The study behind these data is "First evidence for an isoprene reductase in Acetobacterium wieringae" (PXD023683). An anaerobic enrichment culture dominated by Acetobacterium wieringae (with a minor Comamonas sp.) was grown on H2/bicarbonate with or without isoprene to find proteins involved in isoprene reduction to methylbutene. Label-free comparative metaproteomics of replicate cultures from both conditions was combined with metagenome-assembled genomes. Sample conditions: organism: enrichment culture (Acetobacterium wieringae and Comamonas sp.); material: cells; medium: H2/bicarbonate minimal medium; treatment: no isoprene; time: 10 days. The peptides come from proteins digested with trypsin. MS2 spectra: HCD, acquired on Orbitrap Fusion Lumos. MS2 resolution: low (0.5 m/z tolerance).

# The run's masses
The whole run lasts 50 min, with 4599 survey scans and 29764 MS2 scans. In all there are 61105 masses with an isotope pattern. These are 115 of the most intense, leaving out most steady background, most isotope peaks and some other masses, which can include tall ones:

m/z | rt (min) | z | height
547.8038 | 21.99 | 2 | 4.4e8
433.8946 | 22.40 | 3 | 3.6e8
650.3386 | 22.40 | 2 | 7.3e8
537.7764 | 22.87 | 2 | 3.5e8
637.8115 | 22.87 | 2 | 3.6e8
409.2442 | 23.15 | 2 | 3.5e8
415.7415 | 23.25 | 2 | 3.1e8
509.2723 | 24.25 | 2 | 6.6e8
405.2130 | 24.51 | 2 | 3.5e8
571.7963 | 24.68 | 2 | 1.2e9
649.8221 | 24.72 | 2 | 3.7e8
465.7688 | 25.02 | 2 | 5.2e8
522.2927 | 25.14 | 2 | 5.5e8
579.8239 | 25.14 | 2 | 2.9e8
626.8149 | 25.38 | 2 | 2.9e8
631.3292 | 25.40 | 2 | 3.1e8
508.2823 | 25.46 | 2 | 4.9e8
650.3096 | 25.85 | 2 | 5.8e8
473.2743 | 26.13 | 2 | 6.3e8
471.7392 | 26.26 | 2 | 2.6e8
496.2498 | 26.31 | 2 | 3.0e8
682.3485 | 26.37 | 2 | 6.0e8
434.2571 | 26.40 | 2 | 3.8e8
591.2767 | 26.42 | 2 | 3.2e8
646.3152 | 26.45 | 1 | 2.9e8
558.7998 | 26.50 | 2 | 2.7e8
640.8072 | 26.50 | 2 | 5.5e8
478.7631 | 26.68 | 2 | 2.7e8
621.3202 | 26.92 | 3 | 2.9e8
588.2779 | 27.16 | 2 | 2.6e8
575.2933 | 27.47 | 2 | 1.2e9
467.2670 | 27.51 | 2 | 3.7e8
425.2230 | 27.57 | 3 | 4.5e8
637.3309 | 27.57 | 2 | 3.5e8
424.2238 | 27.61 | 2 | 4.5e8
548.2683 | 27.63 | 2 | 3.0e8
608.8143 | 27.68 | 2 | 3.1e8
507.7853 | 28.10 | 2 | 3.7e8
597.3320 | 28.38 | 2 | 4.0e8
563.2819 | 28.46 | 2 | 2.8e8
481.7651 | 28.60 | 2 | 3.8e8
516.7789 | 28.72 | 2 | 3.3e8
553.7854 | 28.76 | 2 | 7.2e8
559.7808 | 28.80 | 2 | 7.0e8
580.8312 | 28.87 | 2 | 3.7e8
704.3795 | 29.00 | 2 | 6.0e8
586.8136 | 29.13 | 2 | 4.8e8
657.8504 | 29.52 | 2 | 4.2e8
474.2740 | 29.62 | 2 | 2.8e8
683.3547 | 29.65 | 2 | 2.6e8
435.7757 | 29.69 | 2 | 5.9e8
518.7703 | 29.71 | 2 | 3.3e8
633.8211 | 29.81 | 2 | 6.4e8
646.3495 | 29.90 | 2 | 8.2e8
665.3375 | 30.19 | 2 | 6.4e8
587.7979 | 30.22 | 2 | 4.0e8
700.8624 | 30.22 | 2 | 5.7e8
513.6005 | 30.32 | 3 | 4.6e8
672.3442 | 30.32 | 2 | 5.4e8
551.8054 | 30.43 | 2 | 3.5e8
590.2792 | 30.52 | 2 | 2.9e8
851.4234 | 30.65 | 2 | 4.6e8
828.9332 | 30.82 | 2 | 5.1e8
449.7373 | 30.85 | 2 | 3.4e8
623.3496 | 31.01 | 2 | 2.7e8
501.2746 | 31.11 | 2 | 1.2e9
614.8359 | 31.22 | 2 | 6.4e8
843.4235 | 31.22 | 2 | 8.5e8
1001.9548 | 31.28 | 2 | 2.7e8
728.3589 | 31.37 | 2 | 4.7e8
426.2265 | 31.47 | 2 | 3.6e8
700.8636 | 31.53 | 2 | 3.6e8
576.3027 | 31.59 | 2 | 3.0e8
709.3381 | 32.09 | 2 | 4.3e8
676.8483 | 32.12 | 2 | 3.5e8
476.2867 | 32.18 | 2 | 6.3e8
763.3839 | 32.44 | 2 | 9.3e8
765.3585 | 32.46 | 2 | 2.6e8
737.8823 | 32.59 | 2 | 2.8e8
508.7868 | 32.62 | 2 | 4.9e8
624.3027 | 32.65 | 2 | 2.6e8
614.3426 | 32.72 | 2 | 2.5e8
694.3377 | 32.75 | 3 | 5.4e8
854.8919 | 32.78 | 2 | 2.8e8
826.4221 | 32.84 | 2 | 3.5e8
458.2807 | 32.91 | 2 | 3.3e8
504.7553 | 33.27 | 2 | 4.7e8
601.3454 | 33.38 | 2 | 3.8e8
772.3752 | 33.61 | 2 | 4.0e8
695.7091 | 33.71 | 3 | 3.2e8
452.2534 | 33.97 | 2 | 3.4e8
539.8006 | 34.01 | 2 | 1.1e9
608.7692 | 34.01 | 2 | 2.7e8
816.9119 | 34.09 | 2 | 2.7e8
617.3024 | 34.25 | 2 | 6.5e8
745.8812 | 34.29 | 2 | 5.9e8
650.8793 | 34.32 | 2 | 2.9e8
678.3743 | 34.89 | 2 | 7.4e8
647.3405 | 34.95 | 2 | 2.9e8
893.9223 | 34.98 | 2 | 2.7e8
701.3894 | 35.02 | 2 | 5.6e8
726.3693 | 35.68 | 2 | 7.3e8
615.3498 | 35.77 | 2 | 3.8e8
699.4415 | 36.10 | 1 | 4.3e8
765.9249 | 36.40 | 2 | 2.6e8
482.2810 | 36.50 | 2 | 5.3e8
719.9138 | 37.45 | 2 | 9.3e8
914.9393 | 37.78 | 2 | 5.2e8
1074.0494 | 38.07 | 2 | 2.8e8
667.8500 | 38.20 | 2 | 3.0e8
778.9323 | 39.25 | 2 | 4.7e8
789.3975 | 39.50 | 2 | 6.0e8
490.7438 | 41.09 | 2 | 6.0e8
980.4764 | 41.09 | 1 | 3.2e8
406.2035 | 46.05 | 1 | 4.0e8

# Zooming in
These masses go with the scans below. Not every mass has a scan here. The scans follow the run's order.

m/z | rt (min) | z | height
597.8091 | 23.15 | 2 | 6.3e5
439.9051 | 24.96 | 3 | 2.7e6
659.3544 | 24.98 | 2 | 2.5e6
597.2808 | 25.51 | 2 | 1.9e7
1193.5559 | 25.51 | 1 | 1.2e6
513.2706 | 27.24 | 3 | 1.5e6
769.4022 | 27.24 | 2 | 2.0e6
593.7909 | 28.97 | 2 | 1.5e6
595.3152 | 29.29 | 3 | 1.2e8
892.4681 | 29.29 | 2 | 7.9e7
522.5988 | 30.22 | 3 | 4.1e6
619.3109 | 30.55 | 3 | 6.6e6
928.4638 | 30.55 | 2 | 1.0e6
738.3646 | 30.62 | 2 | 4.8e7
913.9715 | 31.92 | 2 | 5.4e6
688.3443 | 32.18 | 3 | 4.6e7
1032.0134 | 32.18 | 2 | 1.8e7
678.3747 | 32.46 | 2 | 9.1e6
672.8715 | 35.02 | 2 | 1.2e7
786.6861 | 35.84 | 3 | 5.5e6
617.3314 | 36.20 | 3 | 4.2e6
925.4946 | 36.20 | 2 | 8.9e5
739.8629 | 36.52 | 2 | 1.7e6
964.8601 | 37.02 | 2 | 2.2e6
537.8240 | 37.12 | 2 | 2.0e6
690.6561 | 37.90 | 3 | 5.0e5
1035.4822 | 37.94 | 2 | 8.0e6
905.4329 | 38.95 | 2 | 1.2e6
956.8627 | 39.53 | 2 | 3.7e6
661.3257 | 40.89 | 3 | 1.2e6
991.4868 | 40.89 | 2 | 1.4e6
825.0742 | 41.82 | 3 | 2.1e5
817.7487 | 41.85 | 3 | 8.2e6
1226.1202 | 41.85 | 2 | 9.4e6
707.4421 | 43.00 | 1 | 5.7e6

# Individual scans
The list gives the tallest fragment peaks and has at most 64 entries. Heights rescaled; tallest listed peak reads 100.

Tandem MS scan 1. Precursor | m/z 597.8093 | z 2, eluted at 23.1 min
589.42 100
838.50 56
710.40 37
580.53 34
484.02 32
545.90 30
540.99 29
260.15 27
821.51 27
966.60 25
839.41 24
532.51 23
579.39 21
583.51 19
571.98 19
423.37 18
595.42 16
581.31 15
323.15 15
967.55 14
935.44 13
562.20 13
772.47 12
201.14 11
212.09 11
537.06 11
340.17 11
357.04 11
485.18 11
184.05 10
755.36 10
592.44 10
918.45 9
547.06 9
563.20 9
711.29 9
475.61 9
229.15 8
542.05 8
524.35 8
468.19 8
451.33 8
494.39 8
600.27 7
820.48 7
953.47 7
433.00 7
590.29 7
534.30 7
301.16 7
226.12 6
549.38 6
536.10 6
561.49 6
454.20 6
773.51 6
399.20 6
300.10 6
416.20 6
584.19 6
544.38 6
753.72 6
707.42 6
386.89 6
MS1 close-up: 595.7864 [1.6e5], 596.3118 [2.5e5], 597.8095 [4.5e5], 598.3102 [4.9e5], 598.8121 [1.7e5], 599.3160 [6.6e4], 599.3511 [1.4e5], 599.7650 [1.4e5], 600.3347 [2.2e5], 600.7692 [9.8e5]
Best match: NNKQDTAYLK
Confidence: 0.99
Ions assigned:
260.15  y2
423.37  y3
494.39  y4
595.42  y5
710.40  y6
838.50  y7
966.60  y8
484.02  y8 2+
540.99  y9 2+
229.15  b2
600.27  b5
772.47  b7
935.44  b8
820.48  y7-H2O
821.51  y7-NH3
212.09  b2-NH3
340.17  b3-NH3
755.36  b7-NH3
918.45  b8-NH3
201.14  a2
711.29  y6 M+1
773.51  b7 M+1
839.41  y7 M+1
967.55  y8 M+1

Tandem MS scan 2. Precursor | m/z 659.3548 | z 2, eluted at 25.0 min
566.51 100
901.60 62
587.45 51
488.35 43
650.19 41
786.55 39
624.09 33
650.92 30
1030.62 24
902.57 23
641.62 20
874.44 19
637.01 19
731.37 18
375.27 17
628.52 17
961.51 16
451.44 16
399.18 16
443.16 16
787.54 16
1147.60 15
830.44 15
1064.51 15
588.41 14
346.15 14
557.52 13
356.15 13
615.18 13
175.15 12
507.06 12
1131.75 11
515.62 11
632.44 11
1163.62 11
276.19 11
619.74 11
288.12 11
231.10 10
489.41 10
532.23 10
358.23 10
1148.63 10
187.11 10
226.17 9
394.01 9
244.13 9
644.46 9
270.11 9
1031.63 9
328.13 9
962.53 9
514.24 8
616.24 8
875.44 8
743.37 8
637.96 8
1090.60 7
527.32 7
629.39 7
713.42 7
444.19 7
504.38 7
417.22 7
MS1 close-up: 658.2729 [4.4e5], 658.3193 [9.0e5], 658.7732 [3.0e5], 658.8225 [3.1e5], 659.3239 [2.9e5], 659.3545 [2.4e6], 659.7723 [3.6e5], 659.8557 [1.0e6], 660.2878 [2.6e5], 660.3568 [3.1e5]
Best match: ADTEDKAVIVTR
Confidence: 0.99
Ions assigned:
175.15  y1
276.19  y2
375.27  y3
488.35  y4
587.45  y5
786.55  y7
394.01  y7 2+
901.60  y8
451.44  y8 2+
1030.62  y9
1131.75  y10
566.51  y10 2+
624.09  y11 2+
187.11  b2
288.12  b3
417.22  b4
532.23  b5
731.37  b7
830.44  b8
358.23  y3-NH3
270.11  b3-H2O
399.18  b4-H2O
514.24  b5-H2O
713.42  b7-H2O
504.38  a5
650.19  precursor-H2O 2+
489.41  y4 M+1
588.41  y5 M+1
787.54  y7 M+1
902.57  y8 M+1
1031.63  y9 M+1

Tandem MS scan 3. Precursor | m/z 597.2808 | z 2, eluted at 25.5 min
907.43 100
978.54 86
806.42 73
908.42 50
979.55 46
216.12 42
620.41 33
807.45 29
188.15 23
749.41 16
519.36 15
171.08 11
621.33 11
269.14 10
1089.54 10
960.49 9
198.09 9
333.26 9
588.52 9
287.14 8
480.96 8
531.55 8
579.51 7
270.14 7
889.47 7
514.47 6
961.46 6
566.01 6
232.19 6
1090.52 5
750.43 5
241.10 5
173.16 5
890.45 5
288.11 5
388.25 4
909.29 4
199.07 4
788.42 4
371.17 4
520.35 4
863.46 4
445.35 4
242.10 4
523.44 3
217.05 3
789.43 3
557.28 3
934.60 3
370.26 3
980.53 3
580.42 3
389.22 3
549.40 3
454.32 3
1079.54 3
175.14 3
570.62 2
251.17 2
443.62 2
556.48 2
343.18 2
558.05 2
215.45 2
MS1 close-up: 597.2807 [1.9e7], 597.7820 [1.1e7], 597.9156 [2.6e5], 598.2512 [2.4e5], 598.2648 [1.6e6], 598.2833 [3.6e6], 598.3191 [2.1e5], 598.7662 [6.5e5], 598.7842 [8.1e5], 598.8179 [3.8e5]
Best match: NTATGETWTGR
Confidence: 0.99
Ions assigned:
175.14  y1
232.19  y2
333.26  y3
519.36  y4
620.41  y5
749.41  y6
806.42  y7
907.43  y8
454.32  y8 2+
978.54  y9
1079.54  y10
216.12  b2
287.14  b3
388.25  b4
788.42  y7-H2O
889.47  y8-H2O
960.49  y9-H2O
480.96  y9-H2O 2+
198.09  b2-H2O
269.14  b3-H2O
370.26  b4-H2O
371.17  b4-NH3
557.28  b6-NH3
188.15  a2
588.52  precursor-H2O 2+
520.35  y4 M+1
621.33  y5 M+1
750.43  y6 M+1
807.45  y7 M+1
908.42  y8 M+1
979.55  y9 M+1

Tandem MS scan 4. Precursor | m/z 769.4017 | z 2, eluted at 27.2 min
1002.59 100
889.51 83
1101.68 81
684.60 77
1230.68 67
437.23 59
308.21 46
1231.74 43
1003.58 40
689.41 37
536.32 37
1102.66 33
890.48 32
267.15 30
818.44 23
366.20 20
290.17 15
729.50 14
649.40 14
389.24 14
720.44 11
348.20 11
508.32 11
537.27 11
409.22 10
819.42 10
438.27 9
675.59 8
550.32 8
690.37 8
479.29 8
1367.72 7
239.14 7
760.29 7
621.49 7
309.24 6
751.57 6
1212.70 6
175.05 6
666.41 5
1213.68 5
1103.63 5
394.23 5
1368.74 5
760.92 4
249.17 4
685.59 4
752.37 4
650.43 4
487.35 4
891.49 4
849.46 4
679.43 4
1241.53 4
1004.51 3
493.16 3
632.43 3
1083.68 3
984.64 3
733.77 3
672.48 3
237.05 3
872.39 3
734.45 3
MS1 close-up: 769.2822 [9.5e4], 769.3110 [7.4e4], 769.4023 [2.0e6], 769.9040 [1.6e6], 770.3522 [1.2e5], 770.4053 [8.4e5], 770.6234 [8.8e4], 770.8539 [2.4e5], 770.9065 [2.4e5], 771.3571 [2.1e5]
Best match: AVHEVIAEGQDTIR
Confidence: 0.99
Ions assigned:
175.05  y1
389.24  y3
632.43  y5
689.41  y6
818.44  y7
889.51  y8
1002.59  y9
1101.68  y10
1230.68  y11
1367.72  y12
684.60  y12 2+
308.21  b3
437.23  b4
536.32  b5
649.40  b6
720.44  b7
849.46  b8
487.35  y4-NH3
872.39  y8-NH3
984.64  y9-H2O
1083.68  y10-H2O
1212.70  y11-H2O
675.59  y12-H2O 2+
290.17  b3-H2O
409.22  a4
508.32  a5
621.49  a6
438.27  b4 M+1
537.27  b5 M+1
650.43  b6 M+1
690.37  y6 M+1
819.42  y7 M+1
890.48  y8 M+1
1003.58  y9 M+1
1102.66  y10 M+1
1231.74  y11 M+1
1368.74  y12 M+1

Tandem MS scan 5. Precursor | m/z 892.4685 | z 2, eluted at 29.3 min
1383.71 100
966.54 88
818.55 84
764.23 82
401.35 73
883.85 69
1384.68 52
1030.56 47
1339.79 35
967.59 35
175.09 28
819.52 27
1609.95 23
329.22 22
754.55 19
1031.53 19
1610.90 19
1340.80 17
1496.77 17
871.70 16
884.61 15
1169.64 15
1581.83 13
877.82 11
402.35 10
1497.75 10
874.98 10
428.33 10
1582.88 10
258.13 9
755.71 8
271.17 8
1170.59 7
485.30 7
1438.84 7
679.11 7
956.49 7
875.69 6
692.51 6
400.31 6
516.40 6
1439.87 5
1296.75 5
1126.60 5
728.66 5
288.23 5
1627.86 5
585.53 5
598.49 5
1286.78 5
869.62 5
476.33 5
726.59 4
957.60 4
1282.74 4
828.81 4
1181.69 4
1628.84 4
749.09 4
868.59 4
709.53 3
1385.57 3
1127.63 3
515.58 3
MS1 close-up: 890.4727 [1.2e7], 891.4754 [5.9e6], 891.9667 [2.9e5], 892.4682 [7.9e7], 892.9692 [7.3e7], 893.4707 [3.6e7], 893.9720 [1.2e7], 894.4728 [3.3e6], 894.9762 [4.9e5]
Best match: GAEAVGIRPDSQSDIIR
Confidence: 0.99
Ions assigned:
175.09  y1
288.23  y2
401.35  y3
516.40  y4
818.55  y7
1030.56  y9
679.11  y12 2+
728.66  y13 2+
764.23  y14 2+
258.13  b3
329.22  b4
428.33  b5
485.30  b6
598.49  b7
754.55  b8
966.54  b10
1181.69  b12
1383.71  b14
692.51  b14 2+
1496.77  b15
749.09  b15 2+
1609.95  b16
271.17  y2-NH3
1169.64  y10-NH3
1282.74  y11-NH3
1339.79  y12-NH3
1438.84  y13-NH3
400.31  a5
1581.83  a16
883.85  precursor-H2O 2+
402.35  y3 M+1
755.71  b8 M+1
819.52  y7 M+1
967.59  b10 M+1
1031.53  y9 M+1
1170.59  y10-NH3 M+1
1340.80  y12-NH3 M+1
1384.68  b14 M+1
1439.87  y13-NH3 M+1
1497.75  b15 M+1
1610.90  b16 M+1

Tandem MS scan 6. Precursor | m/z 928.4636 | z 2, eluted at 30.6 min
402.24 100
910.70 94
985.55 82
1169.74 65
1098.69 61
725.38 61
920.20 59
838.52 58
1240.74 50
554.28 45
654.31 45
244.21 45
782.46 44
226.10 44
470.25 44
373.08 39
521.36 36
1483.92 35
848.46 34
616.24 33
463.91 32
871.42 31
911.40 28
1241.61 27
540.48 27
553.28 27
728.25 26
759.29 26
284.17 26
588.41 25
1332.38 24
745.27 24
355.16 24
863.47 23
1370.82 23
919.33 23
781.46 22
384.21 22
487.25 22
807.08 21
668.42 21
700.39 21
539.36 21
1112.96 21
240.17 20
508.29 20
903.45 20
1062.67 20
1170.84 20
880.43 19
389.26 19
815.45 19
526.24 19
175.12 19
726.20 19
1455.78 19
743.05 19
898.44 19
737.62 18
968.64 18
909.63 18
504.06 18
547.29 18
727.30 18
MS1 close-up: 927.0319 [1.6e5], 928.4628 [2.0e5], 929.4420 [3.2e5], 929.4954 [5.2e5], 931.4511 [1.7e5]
Best match: DKENEAALFIADHPTGK
Confidence: 0.99
Ions assigned:
402.24  y4
539.36  y5
654.31  y6
725.38  y7
838.52  y8
985.55  y9
1098.69  y10
1169.74  y11
1240.74  y12
1483.92  y14
807.08  y15 2+
244.21  b2
373.08  b3
487.25  b4
616.24  b5
871.42  b8
384.21  y4-H2O
521.36  y5-H2O
226.10  b2-H2O
355.16  b3-H2O
470.25  b4-NH3
919.33  precursor-H2O 2+
726.20  y7 M+1
1170.84  y11 M+1
1241.61  y12 M+1

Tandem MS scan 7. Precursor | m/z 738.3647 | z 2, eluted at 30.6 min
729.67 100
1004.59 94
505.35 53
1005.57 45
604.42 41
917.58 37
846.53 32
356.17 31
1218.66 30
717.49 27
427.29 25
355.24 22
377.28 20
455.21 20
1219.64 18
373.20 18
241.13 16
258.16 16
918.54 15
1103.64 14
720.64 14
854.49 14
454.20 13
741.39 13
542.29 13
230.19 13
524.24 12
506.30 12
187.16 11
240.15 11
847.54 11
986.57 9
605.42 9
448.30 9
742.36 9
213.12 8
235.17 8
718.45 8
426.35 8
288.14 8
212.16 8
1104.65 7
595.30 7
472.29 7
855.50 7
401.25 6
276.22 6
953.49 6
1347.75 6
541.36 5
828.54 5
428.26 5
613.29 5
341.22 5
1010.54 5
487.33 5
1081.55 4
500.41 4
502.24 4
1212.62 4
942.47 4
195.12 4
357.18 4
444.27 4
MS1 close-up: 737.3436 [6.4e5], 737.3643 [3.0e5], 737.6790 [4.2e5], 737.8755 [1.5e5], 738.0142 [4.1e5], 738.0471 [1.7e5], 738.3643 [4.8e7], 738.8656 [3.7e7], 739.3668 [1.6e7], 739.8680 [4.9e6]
Best match: QEDVSAEIVGATEK
Confidence: 0.99
Ions assigned:
276.22  y2
377.28  y3
448.30  y4
505.35  y5
604.42  y6
717.49  y7
846.53  y8
917.58  y9
1004.59  y10
1103.64  y11
1218.66  y12
1347.75  y13
258.16  b2
373.20  b3
472.29  b4
487.33  y5-H2O
828.54  y8-H2O
986.57  y10-H2O
240.15  b2-H2O
241.13  b2-NH3
355.24  b3-H2O
356.17  b3-NH3
454.20  b4-H2O
455.21  b4-NH3
541.36  b5-H2O
542.29  b5-NH3
613.29  b6-NH3
741.39  b7-H2O
854.49  b8-H2O
953.49  b9-H2O
1010.54  b10-H2O
1081.55  b11-H2O
230.19  a2
444.27  a4
729.67  precursor-H2O 2+
357.18  b3-NH3 M+1
506.30  y5 M+1
605.42  y6 M+1
718.45  y7 M+1
847.54  y8 M+1
918.54  y9 M+1
1005.57  y10 M+1
1104.65  y11 M+1
1219.64  y12 M+1

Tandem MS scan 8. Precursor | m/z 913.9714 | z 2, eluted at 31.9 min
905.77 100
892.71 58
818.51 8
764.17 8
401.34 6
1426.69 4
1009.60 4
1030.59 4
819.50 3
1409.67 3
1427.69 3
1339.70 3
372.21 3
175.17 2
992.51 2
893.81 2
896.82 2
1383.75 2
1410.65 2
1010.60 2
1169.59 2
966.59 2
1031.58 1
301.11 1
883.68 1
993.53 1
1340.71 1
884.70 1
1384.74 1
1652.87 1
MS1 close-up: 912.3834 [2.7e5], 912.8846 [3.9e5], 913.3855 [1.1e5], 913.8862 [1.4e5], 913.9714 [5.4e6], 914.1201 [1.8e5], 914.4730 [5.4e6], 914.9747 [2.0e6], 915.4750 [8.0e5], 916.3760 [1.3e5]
Best match: [Carbamyl]-GAEAVGIRPDSQSDIIR
Confidence: 0.35
Alternatives: something else (0.65)
Ions assigned:
175.17  y1
401.34  y3
818.51  y7
1030.59  y9
764.17  y14 2+
301.11  b3
372.21  b4
1009.60  b10
1426.69  b14
1652.87  b16
1339.70  y12-NH3
992.51  b10-NH3
1409.67  b14-NH3
993.53  b10-NH3 M+1
1010.60  b10 M+1
1031.58  y9 M+1
1340.71  y12-NH3 M+1
1410.65  b14-NH3 M+1
1427.69  b14 M+1

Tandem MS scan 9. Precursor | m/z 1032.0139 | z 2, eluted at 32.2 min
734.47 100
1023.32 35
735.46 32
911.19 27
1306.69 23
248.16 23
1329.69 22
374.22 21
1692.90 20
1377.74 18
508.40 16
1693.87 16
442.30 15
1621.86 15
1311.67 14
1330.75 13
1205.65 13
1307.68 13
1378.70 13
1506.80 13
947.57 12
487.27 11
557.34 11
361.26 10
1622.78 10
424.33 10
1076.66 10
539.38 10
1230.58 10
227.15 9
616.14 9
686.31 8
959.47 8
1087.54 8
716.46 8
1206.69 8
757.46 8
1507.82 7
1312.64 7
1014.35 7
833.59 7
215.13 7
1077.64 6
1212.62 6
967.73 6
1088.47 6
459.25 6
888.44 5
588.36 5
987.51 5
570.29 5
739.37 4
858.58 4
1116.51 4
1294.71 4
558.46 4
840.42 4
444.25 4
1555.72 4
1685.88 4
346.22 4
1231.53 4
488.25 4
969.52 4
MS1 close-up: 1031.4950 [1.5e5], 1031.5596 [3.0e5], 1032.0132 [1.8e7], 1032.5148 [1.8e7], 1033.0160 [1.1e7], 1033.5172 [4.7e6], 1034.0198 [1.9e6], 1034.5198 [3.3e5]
Best match: ELKADEATEENVPEFITK
Confidence: 0.99
Ions assigned:
248.16  y2
361.26  y3
508.40  y4
734.47  y6
833.59  y7
947.57  y8
1076.66  y9
1205.65  y10
1306.69  y11
1377.74  y12
1506.80  y13
1621.86  y14
1692.90  y15
911.19  y16 2+
967.73  y17 2+
442.30  b4
557.34  b5
686.31  b6
757.46  b7
858.58  b8
987.51  b9
1116.51  b10
1230.58  b11
1329.69  b12
1555.72  b14
716.46  y6-H2O
424.33  b4-H2O
539.38  b5-H2O
739.37  b7-H2O
840.42  b8-H2O
969.52  b9-H2O
1212.62  b11-H2O
1311.67  b12-H2O
1685.88  b15-NH3
215.13  a2
1023.32  precursor-H2O 2+
558.46  b5 M+1
735.46  y6 M+1
1077.64  y9 M+1
1206.69  y10 M+1
1231.53  b11 M+1
1307.68  y11 M+1
1330.75  b12 M+1
1378.70  y12 M+1
1507.82  y13 M+1
1622.78  y14 M+1
1693.87  y15 M+1

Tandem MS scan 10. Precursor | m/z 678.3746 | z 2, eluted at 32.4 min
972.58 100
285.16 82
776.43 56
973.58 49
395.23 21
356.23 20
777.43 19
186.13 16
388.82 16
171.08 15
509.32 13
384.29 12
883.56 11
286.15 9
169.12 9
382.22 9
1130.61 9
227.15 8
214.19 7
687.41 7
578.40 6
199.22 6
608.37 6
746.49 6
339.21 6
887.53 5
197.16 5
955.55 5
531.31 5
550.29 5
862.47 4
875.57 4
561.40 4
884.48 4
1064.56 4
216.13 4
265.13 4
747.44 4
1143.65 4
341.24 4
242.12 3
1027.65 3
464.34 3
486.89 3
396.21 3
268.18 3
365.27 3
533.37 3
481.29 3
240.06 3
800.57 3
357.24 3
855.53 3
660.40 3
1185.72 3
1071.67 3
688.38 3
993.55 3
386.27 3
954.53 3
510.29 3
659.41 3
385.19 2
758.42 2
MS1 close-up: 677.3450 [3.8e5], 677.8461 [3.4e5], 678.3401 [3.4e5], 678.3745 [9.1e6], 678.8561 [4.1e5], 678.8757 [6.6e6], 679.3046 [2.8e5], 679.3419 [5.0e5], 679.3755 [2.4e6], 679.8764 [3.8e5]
Best match: AVNVPVPAVNPAHA
Confidence: 0.99
Ions assigned:
227.15  y2
395.23  y4
509.32  y5
608.37  y6
776.43  y8
388.82  y8 2+
875.57  y9
972.58  y10
486.89  y10 2+
1071.67  y11
1185.72  y12
171.08  b2
285.16  b3
384.29  b4
481.29  b5
758.42  y8-H2O
954.53  y10-H2O
955.55  y10-NH3
268.18  b3-NH3
464.34  b5-NH3
659.41  b7-H2O
660.40  b7-NH3
356.23  a4
385.19  b4 M+1
396.21  y4 M+1
510.29  y5 M+1
777.43  y8 M+1
973.58  y10 M+1

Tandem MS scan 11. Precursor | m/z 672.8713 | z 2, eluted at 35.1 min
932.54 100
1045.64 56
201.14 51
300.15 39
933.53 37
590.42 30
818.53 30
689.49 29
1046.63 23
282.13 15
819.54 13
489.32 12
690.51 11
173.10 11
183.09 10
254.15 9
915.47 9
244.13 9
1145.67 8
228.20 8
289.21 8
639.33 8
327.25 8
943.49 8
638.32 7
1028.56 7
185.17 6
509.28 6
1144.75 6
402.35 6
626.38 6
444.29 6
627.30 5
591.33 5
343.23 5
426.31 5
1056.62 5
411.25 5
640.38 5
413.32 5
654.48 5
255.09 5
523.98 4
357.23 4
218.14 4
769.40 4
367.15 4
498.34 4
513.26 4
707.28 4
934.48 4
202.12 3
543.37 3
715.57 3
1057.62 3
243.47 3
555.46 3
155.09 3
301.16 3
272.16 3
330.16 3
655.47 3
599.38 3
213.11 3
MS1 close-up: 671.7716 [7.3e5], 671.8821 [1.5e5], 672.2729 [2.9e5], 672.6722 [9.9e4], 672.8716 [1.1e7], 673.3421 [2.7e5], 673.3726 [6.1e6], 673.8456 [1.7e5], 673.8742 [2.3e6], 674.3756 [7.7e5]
Best match: EAVINEVTSLAAK
Confidence: 0.99
Ions assigned:
218.14  y2
289.21  y3
402.35  y4
489.32  y5
590.42  y6
689.49  y7
818.53  y8
932.54  y9
1045.64  y10
1144.75  y11
201.14  b2
300.15  b3
413.32  b4
943.49  b9
1056.62  b10
183.09  b2-H2O
282.13  b3-H2O
509.28  b5-H2O
638.32  b6-H2O
639.33  b6-NH3
173.10  a2
915.47  y9-NH3 or a9
591.33  y6 M+1
690.51  y7 M+1
819.54  y8 M+1
933.53  y9 M+1
1046.63  y10 M+1
1057.62  b10 M+1

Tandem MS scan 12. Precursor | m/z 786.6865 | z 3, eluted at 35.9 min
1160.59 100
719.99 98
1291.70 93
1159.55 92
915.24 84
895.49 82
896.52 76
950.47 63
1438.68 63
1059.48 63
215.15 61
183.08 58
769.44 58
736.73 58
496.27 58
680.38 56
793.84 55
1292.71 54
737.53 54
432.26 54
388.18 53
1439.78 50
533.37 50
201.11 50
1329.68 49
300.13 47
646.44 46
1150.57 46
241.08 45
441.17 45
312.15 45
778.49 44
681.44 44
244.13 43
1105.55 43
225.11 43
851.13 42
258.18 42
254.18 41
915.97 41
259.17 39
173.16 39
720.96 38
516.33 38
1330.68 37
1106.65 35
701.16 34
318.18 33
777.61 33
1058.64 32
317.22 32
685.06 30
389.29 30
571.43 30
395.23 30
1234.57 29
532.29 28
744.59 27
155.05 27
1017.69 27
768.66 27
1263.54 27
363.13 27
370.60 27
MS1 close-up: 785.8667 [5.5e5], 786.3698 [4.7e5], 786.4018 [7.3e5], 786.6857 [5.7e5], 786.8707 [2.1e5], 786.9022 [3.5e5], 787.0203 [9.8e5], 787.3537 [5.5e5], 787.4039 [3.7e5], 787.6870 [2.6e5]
Best match: EAEEAGADFFGEDDMIDKIQK
Confidence: 0.99
Ions assigned:
388.18  y3
516.33  y4
744.59  y6
1105.55  y9
1234.57  y10
1291.70  y11
646.44  y11 2+
1438.68  y12
719.99  y12 2+
793.84  y13 2+
851.13  y14 2+
915.24  y16 2+
950.47  y17 2+
201.11  b2
685.06  b13 2+
173.16  a2
1292.71  y11 M+1
1439.78  y12 M+1

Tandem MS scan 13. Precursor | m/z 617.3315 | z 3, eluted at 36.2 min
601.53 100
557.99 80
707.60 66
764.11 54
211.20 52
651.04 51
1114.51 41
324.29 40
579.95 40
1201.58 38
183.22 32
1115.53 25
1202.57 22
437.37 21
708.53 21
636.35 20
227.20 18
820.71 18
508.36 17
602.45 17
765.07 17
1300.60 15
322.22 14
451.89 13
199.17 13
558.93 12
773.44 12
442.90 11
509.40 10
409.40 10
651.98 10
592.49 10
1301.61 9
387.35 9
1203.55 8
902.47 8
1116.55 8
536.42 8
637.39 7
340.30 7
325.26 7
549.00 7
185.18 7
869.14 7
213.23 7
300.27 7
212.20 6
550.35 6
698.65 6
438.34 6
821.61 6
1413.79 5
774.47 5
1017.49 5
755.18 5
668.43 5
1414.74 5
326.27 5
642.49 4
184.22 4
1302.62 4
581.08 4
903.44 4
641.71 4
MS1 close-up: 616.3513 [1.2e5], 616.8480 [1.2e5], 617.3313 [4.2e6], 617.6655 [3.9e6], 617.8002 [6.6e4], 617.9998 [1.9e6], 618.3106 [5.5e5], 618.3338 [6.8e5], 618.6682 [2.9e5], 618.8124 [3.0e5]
Best match: IPLILVSPDEHQGEFR
Confidence: 0.99
Ions assigned:
322.22  y2
508.36  y4
636.35  y5
773.44  y6
387.35  y6 2+
902.47  y7
451.89  y7 2+
1017.49  y8
1114.51  y9
557.99  y9 2+
1201.58  y10
601.53  y10 2+
1300.60  y11
651.04  y11 2+
1413.79  y12
707.60  y12 2+
764.11  y13 2+
820.71  y14 2+
869.14  y15 2+
579.95  y15 3+
211.20  b2
324.29  b3
437.37  b4
550.35  b5
592.49  y10-H2O 2+
183.22  a2
409.40  a4
438.34  b4 M+1
637.39  y5 M+1
774.47  y6 M+1
903.44  y7 M+1
1115.53  y9 M+1
1202.57  y10 M+1
1301.61  y11 M+1
1414.74  y12 M+1

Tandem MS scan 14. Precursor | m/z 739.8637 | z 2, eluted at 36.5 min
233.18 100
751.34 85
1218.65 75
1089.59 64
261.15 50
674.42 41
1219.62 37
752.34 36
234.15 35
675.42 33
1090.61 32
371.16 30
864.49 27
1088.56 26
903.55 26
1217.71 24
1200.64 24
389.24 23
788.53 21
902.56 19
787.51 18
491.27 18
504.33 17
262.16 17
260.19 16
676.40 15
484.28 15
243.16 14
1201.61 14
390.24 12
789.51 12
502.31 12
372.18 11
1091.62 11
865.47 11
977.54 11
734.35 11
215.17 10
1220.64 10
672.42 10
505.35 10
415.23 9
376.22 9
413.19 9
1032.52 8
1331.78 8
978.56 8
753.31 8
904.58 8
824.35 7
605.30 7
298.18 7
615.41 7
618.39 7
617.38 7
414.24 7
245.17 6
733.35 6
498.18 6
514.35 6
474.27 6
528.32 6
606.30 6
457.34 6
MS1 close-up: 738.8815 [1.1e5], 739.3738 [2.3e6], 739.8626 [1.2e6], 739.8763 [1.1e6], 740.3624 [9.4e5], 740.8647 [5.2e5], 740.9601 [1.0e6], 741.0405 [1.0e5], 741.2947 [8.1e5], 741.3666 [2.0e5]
Best match: EMQLLIPYDDNK
Confidence: 0.99
Ions assigned:
376.22  y3
491.27  y4
751.34  y6
864.49  y7
977.54  y8
1090.61  y9
1218.65  y10
389.24  b3
502.31  b4
615.41  b5
733.35  y6-H2O
734.35  y6-NH3
1331.78  y11-H2O
371.16  b3-H2O
484.28  b4-H2O
233.18  a2
243.16  b2-H2O or y2-H2O
261.15  b2 or y2
1200.64  b10-H2O or y10-H2O
752.34  y6 M+1
865.47  y7 M+1
978.56  y8 M+1
1091.62  y9 M+1
1219.62  y10 M+1

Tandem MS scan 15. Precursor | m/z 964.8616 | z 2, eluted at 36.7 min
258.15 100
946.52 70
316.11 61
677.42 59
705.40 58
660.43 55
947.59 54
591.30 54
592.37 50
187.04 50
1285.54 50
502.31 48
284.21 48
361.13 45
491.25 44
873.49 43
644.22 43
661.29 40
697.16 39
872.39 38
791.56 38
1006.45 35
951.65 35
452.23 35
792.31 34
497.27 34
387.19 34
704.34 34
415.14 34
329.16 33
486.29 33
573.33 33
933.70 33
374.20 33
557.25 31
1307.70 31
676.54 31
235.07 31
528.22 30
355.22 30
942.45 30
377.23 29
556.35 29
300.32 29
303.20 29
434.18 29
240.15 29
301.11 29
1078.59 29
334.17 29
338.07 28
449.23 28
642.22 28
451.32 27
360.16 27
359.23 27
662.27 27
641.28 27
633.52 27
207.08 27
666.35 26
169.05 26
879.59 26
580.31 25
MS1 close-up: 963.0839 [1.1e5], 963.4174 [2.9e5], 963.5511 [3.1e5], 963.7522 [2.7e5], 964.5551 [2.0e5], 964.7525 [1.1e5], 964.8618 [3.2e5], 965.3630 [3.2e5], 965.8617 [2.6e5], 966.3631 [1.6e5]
Best match: ADAAPAM[Oxidation]PDMGGMGGMGGMGM
Confidence: 0.98
Ions assigned:
207.08  y2
338.07  y3
452.23  y5
697.16  y8
942.45  y11
1285.54  y14
187.04  b2
258.15  b3
329.16  b4
497.27  b6
644.22  b7
377.23  y4-H2O
434.18  y5-H2O
169.05  b2-H2O
240.15  b3-H2O

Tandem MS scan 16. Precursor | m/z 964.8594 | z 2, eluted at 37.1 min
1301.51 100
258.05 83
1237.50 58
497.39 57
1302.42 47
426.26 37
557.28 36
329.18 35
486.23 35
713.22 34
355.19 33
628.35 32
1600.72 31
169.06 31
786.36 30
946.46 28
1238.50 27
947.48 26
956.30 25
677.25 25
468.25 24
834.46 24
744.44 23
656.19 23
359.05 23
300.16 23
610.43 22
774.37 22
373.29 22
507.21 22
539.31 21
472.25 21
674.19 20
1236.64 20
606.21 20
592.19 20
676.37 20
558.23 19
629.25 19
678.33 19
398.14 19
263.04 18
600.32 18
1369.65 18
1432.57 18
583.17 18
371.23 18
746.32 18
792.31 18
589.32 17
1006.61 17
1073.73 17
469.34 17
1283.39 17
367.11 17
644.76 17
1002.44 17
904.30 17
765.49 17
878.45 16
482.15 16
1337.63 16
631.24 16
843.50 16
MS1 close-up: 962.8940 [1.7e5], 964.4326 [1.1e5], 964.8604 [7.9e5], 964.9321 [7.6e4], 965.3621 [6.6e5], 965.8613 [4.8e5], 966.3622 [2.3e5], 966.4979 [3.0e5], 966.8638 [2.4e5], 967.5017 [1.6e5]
Same precursor as scan 15 and at about the same time. A modification may sit on another residue here, which would move the fragments between the two sites. Shared peaks include scan 15's b3, b4 and b6.
Best match: ADAAPAMPDMGGMGGMGGM[Oxidation]GM
Confidence: 0.75
Alternatives: ADAAPAMPDMGGMGGM[Oxidation]GGMGM (0.15); something else (0.10)
Ions assigned (top candidate):
468.25  y5
656.19  y7
713.22  y8
1301.51  y14
1432.57  y15
1600.72  y17
258.05  b3
329.18  b4
426.26  b5
497.39  b6
628.35  b7
1283.39  y14-H2O
169.06  b2-H2O
610.43  b7-H2O
398.14  a5
600.32  a7
1302.42  y14 M+1

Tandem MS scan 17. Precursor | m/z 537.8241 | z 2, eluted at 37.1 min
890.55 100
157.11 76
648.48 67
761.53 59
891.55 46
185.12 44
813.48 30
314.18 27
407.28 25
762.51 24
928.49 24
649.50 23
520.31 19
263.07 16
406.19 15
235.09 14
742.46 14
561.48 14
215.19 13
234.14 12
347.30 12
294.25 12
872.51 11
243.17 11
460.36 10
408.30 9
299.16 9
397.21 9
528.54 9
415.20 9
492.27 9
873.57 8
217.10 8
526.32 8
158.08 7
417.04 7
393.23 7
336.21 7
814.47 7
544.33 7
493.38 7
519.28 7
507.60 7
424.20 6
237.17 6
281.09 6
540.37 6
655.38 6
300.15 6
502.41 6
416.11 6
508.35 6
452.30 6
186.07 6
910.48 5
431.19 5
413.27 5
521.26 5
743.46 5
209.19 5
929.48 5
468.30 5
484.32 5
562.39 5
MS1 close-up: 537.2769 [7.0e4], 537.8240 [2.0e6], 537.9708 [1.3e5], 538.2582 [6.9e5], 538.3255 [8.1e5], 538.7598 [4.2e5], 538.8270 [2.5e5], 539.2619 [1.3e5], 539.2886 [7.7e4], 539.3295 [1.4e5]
Best match: ALEISTLLSK
Confidence: 0.99
Ions assigned:
234.14  y2
347.30  y3
460.36  y4
561.48  y5
648.48  y6
761.53  y7
890.55  y8
502.41  y9 2+
185.12  b2
314.18  b3
928.49  b9
217.10  y2-NH3
544.33  y5-NH3
872.51  y8-H2O
910.48  b9-H2O
157.11  a2
562.39  y5 M+1
649.50  y6 M+1
762.51  y7 M+1
891.55  y8 M+1
929.48  b9 M+1

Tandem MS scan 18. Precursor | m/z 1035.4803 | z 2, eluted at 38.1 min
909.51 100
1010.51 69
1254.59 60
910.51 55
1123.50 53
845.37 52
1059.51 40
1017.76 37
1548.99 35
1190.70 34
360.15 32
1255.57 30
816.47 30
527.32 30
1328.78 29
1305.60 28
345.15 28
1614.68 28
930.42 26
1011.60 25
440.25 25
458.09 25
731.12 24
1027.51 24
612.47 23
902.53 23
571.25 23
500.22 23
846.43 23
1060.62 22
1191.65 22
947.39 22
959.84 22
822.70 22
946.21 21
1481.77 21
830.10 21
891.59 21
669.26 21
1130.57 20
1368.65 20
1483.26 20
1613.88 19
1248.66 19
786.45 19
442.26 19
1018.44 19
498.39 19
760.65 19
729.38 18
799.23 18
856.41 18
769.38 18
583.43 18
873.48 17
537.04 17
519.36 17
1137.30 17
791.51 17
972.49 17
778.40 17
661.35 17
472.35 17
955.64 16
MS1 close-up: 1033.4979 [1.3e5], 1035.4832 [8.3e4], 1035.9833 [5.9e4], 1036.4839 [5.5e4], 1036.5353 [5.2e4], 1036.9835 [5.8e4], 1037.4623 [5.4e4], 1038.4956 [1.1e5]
Best match: SEAGLMNLMLTPSM[Oxidation]NTSEK
Confidence: 0.90
Ions assigned:
909.51  y8
1010.51  y9
1123.50  y10
1254.59  y11
1481.77  y13
345.15  b4
816.47  b8
947.39  b9
440.25  b5-H2O
571.25  b6-H2O
930.42  b9-NH3
910.51  y8 M+1
1011.60  y9 M+1
1255.57  y11 M+1

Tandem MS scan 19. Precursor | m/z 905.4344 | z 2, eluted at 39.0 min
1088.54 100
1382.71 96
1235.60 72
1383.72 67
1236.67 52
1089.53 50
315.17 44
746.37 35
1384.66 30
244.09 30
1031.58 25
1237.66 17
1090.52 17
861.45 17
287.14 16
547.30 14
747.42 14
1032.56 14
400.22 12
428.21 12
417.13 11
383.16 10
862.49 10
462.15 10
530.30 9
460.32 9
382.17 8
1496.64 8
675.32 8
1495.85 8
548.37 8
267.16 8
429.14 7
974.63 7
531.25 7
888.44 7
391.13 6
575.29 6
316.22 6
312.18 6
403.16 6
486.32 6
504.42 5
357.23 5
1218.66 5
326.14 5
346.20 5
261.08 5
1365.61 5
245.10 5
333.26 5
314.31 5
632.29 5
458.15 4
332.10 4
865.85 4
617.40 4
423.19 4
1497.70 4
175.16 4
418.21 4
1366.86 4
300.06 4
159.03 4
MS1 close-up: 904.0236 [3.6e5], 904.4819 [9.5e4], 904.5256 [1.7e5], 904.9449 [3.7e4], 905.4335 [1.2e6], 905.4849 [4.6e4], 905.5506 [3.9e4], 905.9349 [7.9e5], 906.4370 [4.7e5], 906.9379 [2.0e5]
Best match: GADAIFFGGLDAQSGPMR
Confidence: 0.99
Ions assigned:
175.16  y1
403.16  y3
460.32  y4
547.30  y5
675.32  y6
746.37  y7
861.45  y8
974.63  y9
1031.58  y10
1088.54  y11
1235.60  y12
1382.71  y13
1495.85  y14
244.09  b3
315.17  b4
428.21  b5
575.29  b6
530.30  y5-NH3
1218.66  y12-NH3
1365.61  y13-NH3
287.14  a4
400.22  a5
747.42  y7 M+1
862.49  y8 M+1
1032.56  y10 M+1
1089.53  y11 M+1
1236.67  y12 M+1
1383.72  y13 M+1

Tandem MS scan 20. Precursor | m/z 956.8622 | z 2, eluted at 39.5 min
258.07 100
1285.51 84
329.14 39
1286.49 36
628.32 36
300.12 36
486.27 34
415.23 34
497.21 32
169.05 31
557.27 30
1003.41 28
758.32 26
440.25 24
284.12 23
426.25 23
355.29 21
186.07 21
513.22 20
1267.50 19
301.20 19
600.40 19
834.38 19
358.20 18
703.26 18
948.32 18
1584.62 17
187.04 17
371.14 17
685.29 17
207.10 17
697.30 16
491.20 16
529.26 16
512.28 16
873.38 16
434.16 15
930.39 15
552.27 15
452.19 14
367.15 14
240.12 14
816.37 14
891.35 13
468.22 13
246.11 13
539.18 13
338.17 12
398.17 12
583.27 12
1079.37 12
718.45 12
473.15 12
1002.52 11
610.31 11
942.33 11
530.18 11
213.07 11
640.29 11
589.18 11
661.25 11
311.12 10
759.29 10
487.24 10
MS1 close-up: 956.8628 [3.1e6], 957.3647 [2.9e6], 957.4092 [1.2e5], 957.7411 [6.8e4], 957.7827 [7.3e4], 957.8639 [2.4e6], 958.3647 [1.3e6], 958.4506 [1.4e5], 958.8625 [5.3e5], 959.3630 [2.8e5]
Relative to scan 15, this peptide measures about 16.00 Da lighter. Recurring here: scan 15's b4, b6, y2, y3, y5, y8, y11 and y14. Moved by the same mass: scan 15's b7 to 628.32.
Best match: ADAAPAMPDMGGMGGMGGMGM
Confidence: 0.99
Ions assigned:
207.10  y2
338.17  y3
452.19  y5
583.27  y6
640.29  y7
697.30  y8
942.33  y11
1285.51  y14
1584.62  y17
258.07  b3
329.14  b4
426.25  b5
497.21  b6
628.32  b7
434.16  y5-H2O
1267.50  y14-H2O
169.05  b2-H2O
240.12  b3-H2O
311.12  b4-H2O
610.31  b7-H2O
398.17  a5
600.40  a7
1286.49  y14 M+1

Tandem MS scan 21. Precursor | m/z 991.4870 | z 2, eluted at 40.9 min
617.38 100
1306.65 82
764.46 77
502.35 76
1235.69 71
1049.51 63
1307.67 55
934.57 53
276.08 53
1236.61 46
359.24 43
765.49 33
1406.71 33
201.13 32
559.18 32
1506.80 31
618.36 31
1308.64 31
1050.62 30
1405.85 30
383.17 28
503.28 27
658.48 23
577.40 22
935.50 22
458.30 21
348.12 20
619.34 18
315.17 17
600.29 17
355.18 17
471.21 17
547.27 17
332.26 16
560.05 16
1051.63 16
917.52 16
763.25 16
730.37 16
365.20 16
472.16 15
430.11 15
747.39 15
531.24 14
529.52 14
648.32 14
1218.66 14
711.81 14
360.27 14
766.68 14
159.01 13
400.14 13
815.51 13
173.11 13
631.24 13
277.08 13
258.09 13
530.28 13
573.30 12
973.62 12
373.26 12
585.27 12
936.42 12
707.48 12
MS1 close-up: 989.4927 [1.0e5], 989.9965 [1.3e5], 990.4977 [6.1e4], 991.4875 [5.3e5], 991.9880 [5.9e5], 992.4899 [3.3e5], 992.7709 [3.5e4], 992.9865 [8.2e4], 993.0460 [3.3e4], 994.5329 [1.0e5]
Best match: AEFQTVAWDGIFN[Deamidated]GLNAK
Confidence: 0.95
Ions assigned:
332.26  y3
502.35  y5
617.38  y6
764.46  y7
934.57  y9
1049.51  y10
1235.69  y11
1306.65  y12
1405.85  y13
1506.80  y14
201.13  b2
348.12  b3
577.40  b5
747.39  b7
1218.66  b11
315.17  y3-NH3
600.29  y6-NH3
917.52  y9-NH3
458.30  b4-H2O
658.48  b6-H2O
730.37  b7-NH3
173.11  a2
648.32  a6
159.01  imm W
503.28  y5 M+1
618.36  y6 M+1
765.49  y7 M+1
935.50  y9 M+1
1050.62  y10 M+1
1236.61  y11 M+1
1307.67  y12 M+1

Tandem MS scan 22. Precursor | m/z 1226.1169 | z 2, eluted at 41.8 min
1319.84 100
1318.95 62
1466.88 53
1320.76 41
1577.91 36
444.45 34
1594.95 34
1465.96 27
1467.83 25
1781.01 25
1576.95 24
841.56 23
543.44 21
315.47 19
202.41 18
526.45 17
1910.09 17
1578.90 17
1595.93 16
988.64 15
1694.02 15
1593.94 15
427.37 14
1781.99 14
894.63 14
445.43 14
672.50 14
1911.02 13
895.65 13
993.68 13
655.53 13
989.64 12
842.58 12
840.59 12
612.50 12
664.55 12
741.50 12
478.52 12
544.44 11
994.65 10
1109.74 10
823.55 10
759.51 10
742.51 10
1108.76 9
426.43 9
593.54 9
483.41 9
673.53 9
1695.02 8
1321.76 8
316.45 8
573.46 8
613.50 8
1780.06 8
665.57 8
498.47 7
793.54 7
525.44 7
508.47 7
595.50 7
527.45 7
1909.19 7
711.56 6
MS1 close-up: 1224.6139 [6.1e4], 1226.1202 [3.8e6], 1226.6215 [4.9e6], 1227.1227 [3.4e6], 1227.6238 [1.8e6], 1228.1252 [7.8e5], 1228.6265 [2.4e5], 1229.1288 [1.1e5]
Best match: SNIEVESVQFPIDVTEADFIAK
Confidence: 0.99
Ions assigned:
478.52  y4
593.54  y5
664.55  y6
793.54  y7
894.63  y8
993.68  y9
1108.76  y10
1318.95  y12
1465.96  y13
1593.94  y14
1780.06  y16
1909.19  y17
202.41  b2
315.47  b3
444.45  b4
543.44  b5
672.50  b6
759.51  b7
1576.95  y14-NH3
426.43  b4-H2O
427.37  b4-NH3
525.44  b5-H2O
526.45  b5-NH3
655.53  b6-NH3
741.50  b7-H2O
840.59  b8-H2O
841.56  b8-NH3
445.43  b4 M+1
527.45  b5-NH3 M+1
842.58  b8-NH3 M+1
994.65  y9 M+1

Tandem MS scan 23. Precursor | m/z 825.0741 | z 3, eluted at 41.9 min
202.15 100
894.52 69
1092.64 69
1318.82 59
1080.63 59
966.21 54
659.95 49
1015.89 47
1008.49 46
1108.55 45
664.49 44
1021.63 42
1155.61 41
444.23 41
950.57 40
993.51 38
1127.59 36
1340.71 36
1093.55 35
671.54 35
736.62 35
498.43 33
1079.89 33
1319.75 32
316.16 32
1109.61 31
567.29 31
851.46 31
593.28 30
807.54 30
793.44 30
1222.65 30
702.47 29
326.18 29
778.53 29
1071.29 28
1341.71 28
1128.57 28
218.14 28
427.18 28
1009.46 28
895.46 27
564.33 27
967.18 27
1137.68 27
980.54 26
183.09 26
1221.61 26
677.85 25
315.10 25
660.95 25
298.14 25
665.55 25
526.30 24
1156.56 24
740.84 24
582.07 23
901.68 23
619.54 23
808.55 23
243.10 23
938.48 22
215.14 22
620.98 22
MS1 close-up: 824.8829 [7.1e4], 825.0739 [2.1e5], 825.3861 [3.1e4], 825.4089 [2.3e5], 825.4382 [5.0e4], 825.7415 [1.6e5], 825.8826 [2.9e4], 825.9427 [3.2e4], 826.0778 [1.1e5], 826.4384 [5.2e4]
Best match: unassigned

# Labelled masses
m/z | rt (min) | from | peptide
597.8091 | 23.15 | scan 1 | NNKQDTAYLK
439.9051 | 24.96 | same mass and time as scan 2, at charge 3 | ADTEDKAVIVTR
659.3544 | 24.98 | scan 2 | ADTEDKAVIVTR
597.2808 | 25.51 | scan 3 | NTATGETWTGR
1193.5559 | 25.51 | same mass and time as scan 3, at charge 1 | NTATGETWTGR
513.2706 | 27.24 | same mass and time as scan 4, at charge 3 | AVHEVIAEGQDTIR
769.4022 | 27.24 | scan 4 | AVHEVIAEGQDTIR
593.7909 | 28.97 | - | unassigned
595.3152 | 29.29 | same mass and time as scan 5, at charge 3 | GAEAVGIRPDSQSDIIR
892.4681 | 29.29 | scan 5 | GAEAVGIRPDSQSDIIR
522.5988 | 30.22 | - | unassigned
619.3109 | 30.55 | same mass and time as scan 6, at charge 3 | DKENEAALFIADHPTGK
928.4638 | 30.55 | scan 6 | DKENEAALFIADHPTGK
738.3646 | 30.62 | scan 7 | QEDVSAEIVGATEK
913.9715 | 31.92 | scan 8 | [Carbamyl]-GAEAVGIRPDSQSDIIR (only a guess)
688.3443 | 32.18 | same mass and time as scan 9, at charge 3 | ELKADEATEENVPEFITK
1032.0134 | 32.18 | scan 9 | ELKADEATEENVPEFITK
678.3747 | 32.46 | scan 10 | AVNVPVPAVNPAHA
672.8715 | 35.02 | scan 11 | EAVINEVTSLAAK
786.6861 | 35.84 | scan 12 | EAEEAGADFFGEDDMIDKIQK
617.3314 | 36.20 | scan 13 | IPLILVSPDEHQGEFR
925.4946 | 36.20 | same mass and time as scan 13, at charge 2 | IPLILVSPDEHQGEFR
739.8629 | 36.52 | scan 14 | EMQLLIPYDDNK
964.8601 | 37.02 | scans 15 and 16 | ADAAPAM[Oxidation]PDMGGMGGMGGMGM
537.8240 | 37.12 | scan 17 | ALEISTLLSK
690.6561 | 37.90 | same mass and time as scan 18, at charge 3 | SEAGLMNLMLTPSM[Oxidation]NTSEK
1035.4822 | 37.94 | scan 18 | SEAGLMNLMLTPSM[Oxidation]NTSEK
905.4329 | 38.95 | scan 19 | GADAIFFGGLDAQSGPMR
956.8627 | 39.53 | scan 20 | ADAAPAMPDMGGMGGMGGMGM
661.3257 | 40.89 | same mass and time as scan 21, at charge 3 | AEFQTVAWDGIFN[Deamidated]GLNAK
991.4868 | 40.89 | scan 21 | AEFQTVAWDGIFN[Deamidated]GLNAK
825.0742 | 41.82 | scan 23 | unassigned
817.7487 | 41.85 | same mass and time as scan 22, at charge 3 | SNIEVESVQFPIDVTEADFIAK
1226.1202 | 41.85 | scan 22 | SNIEVESVQFPIDVTEADFIAK
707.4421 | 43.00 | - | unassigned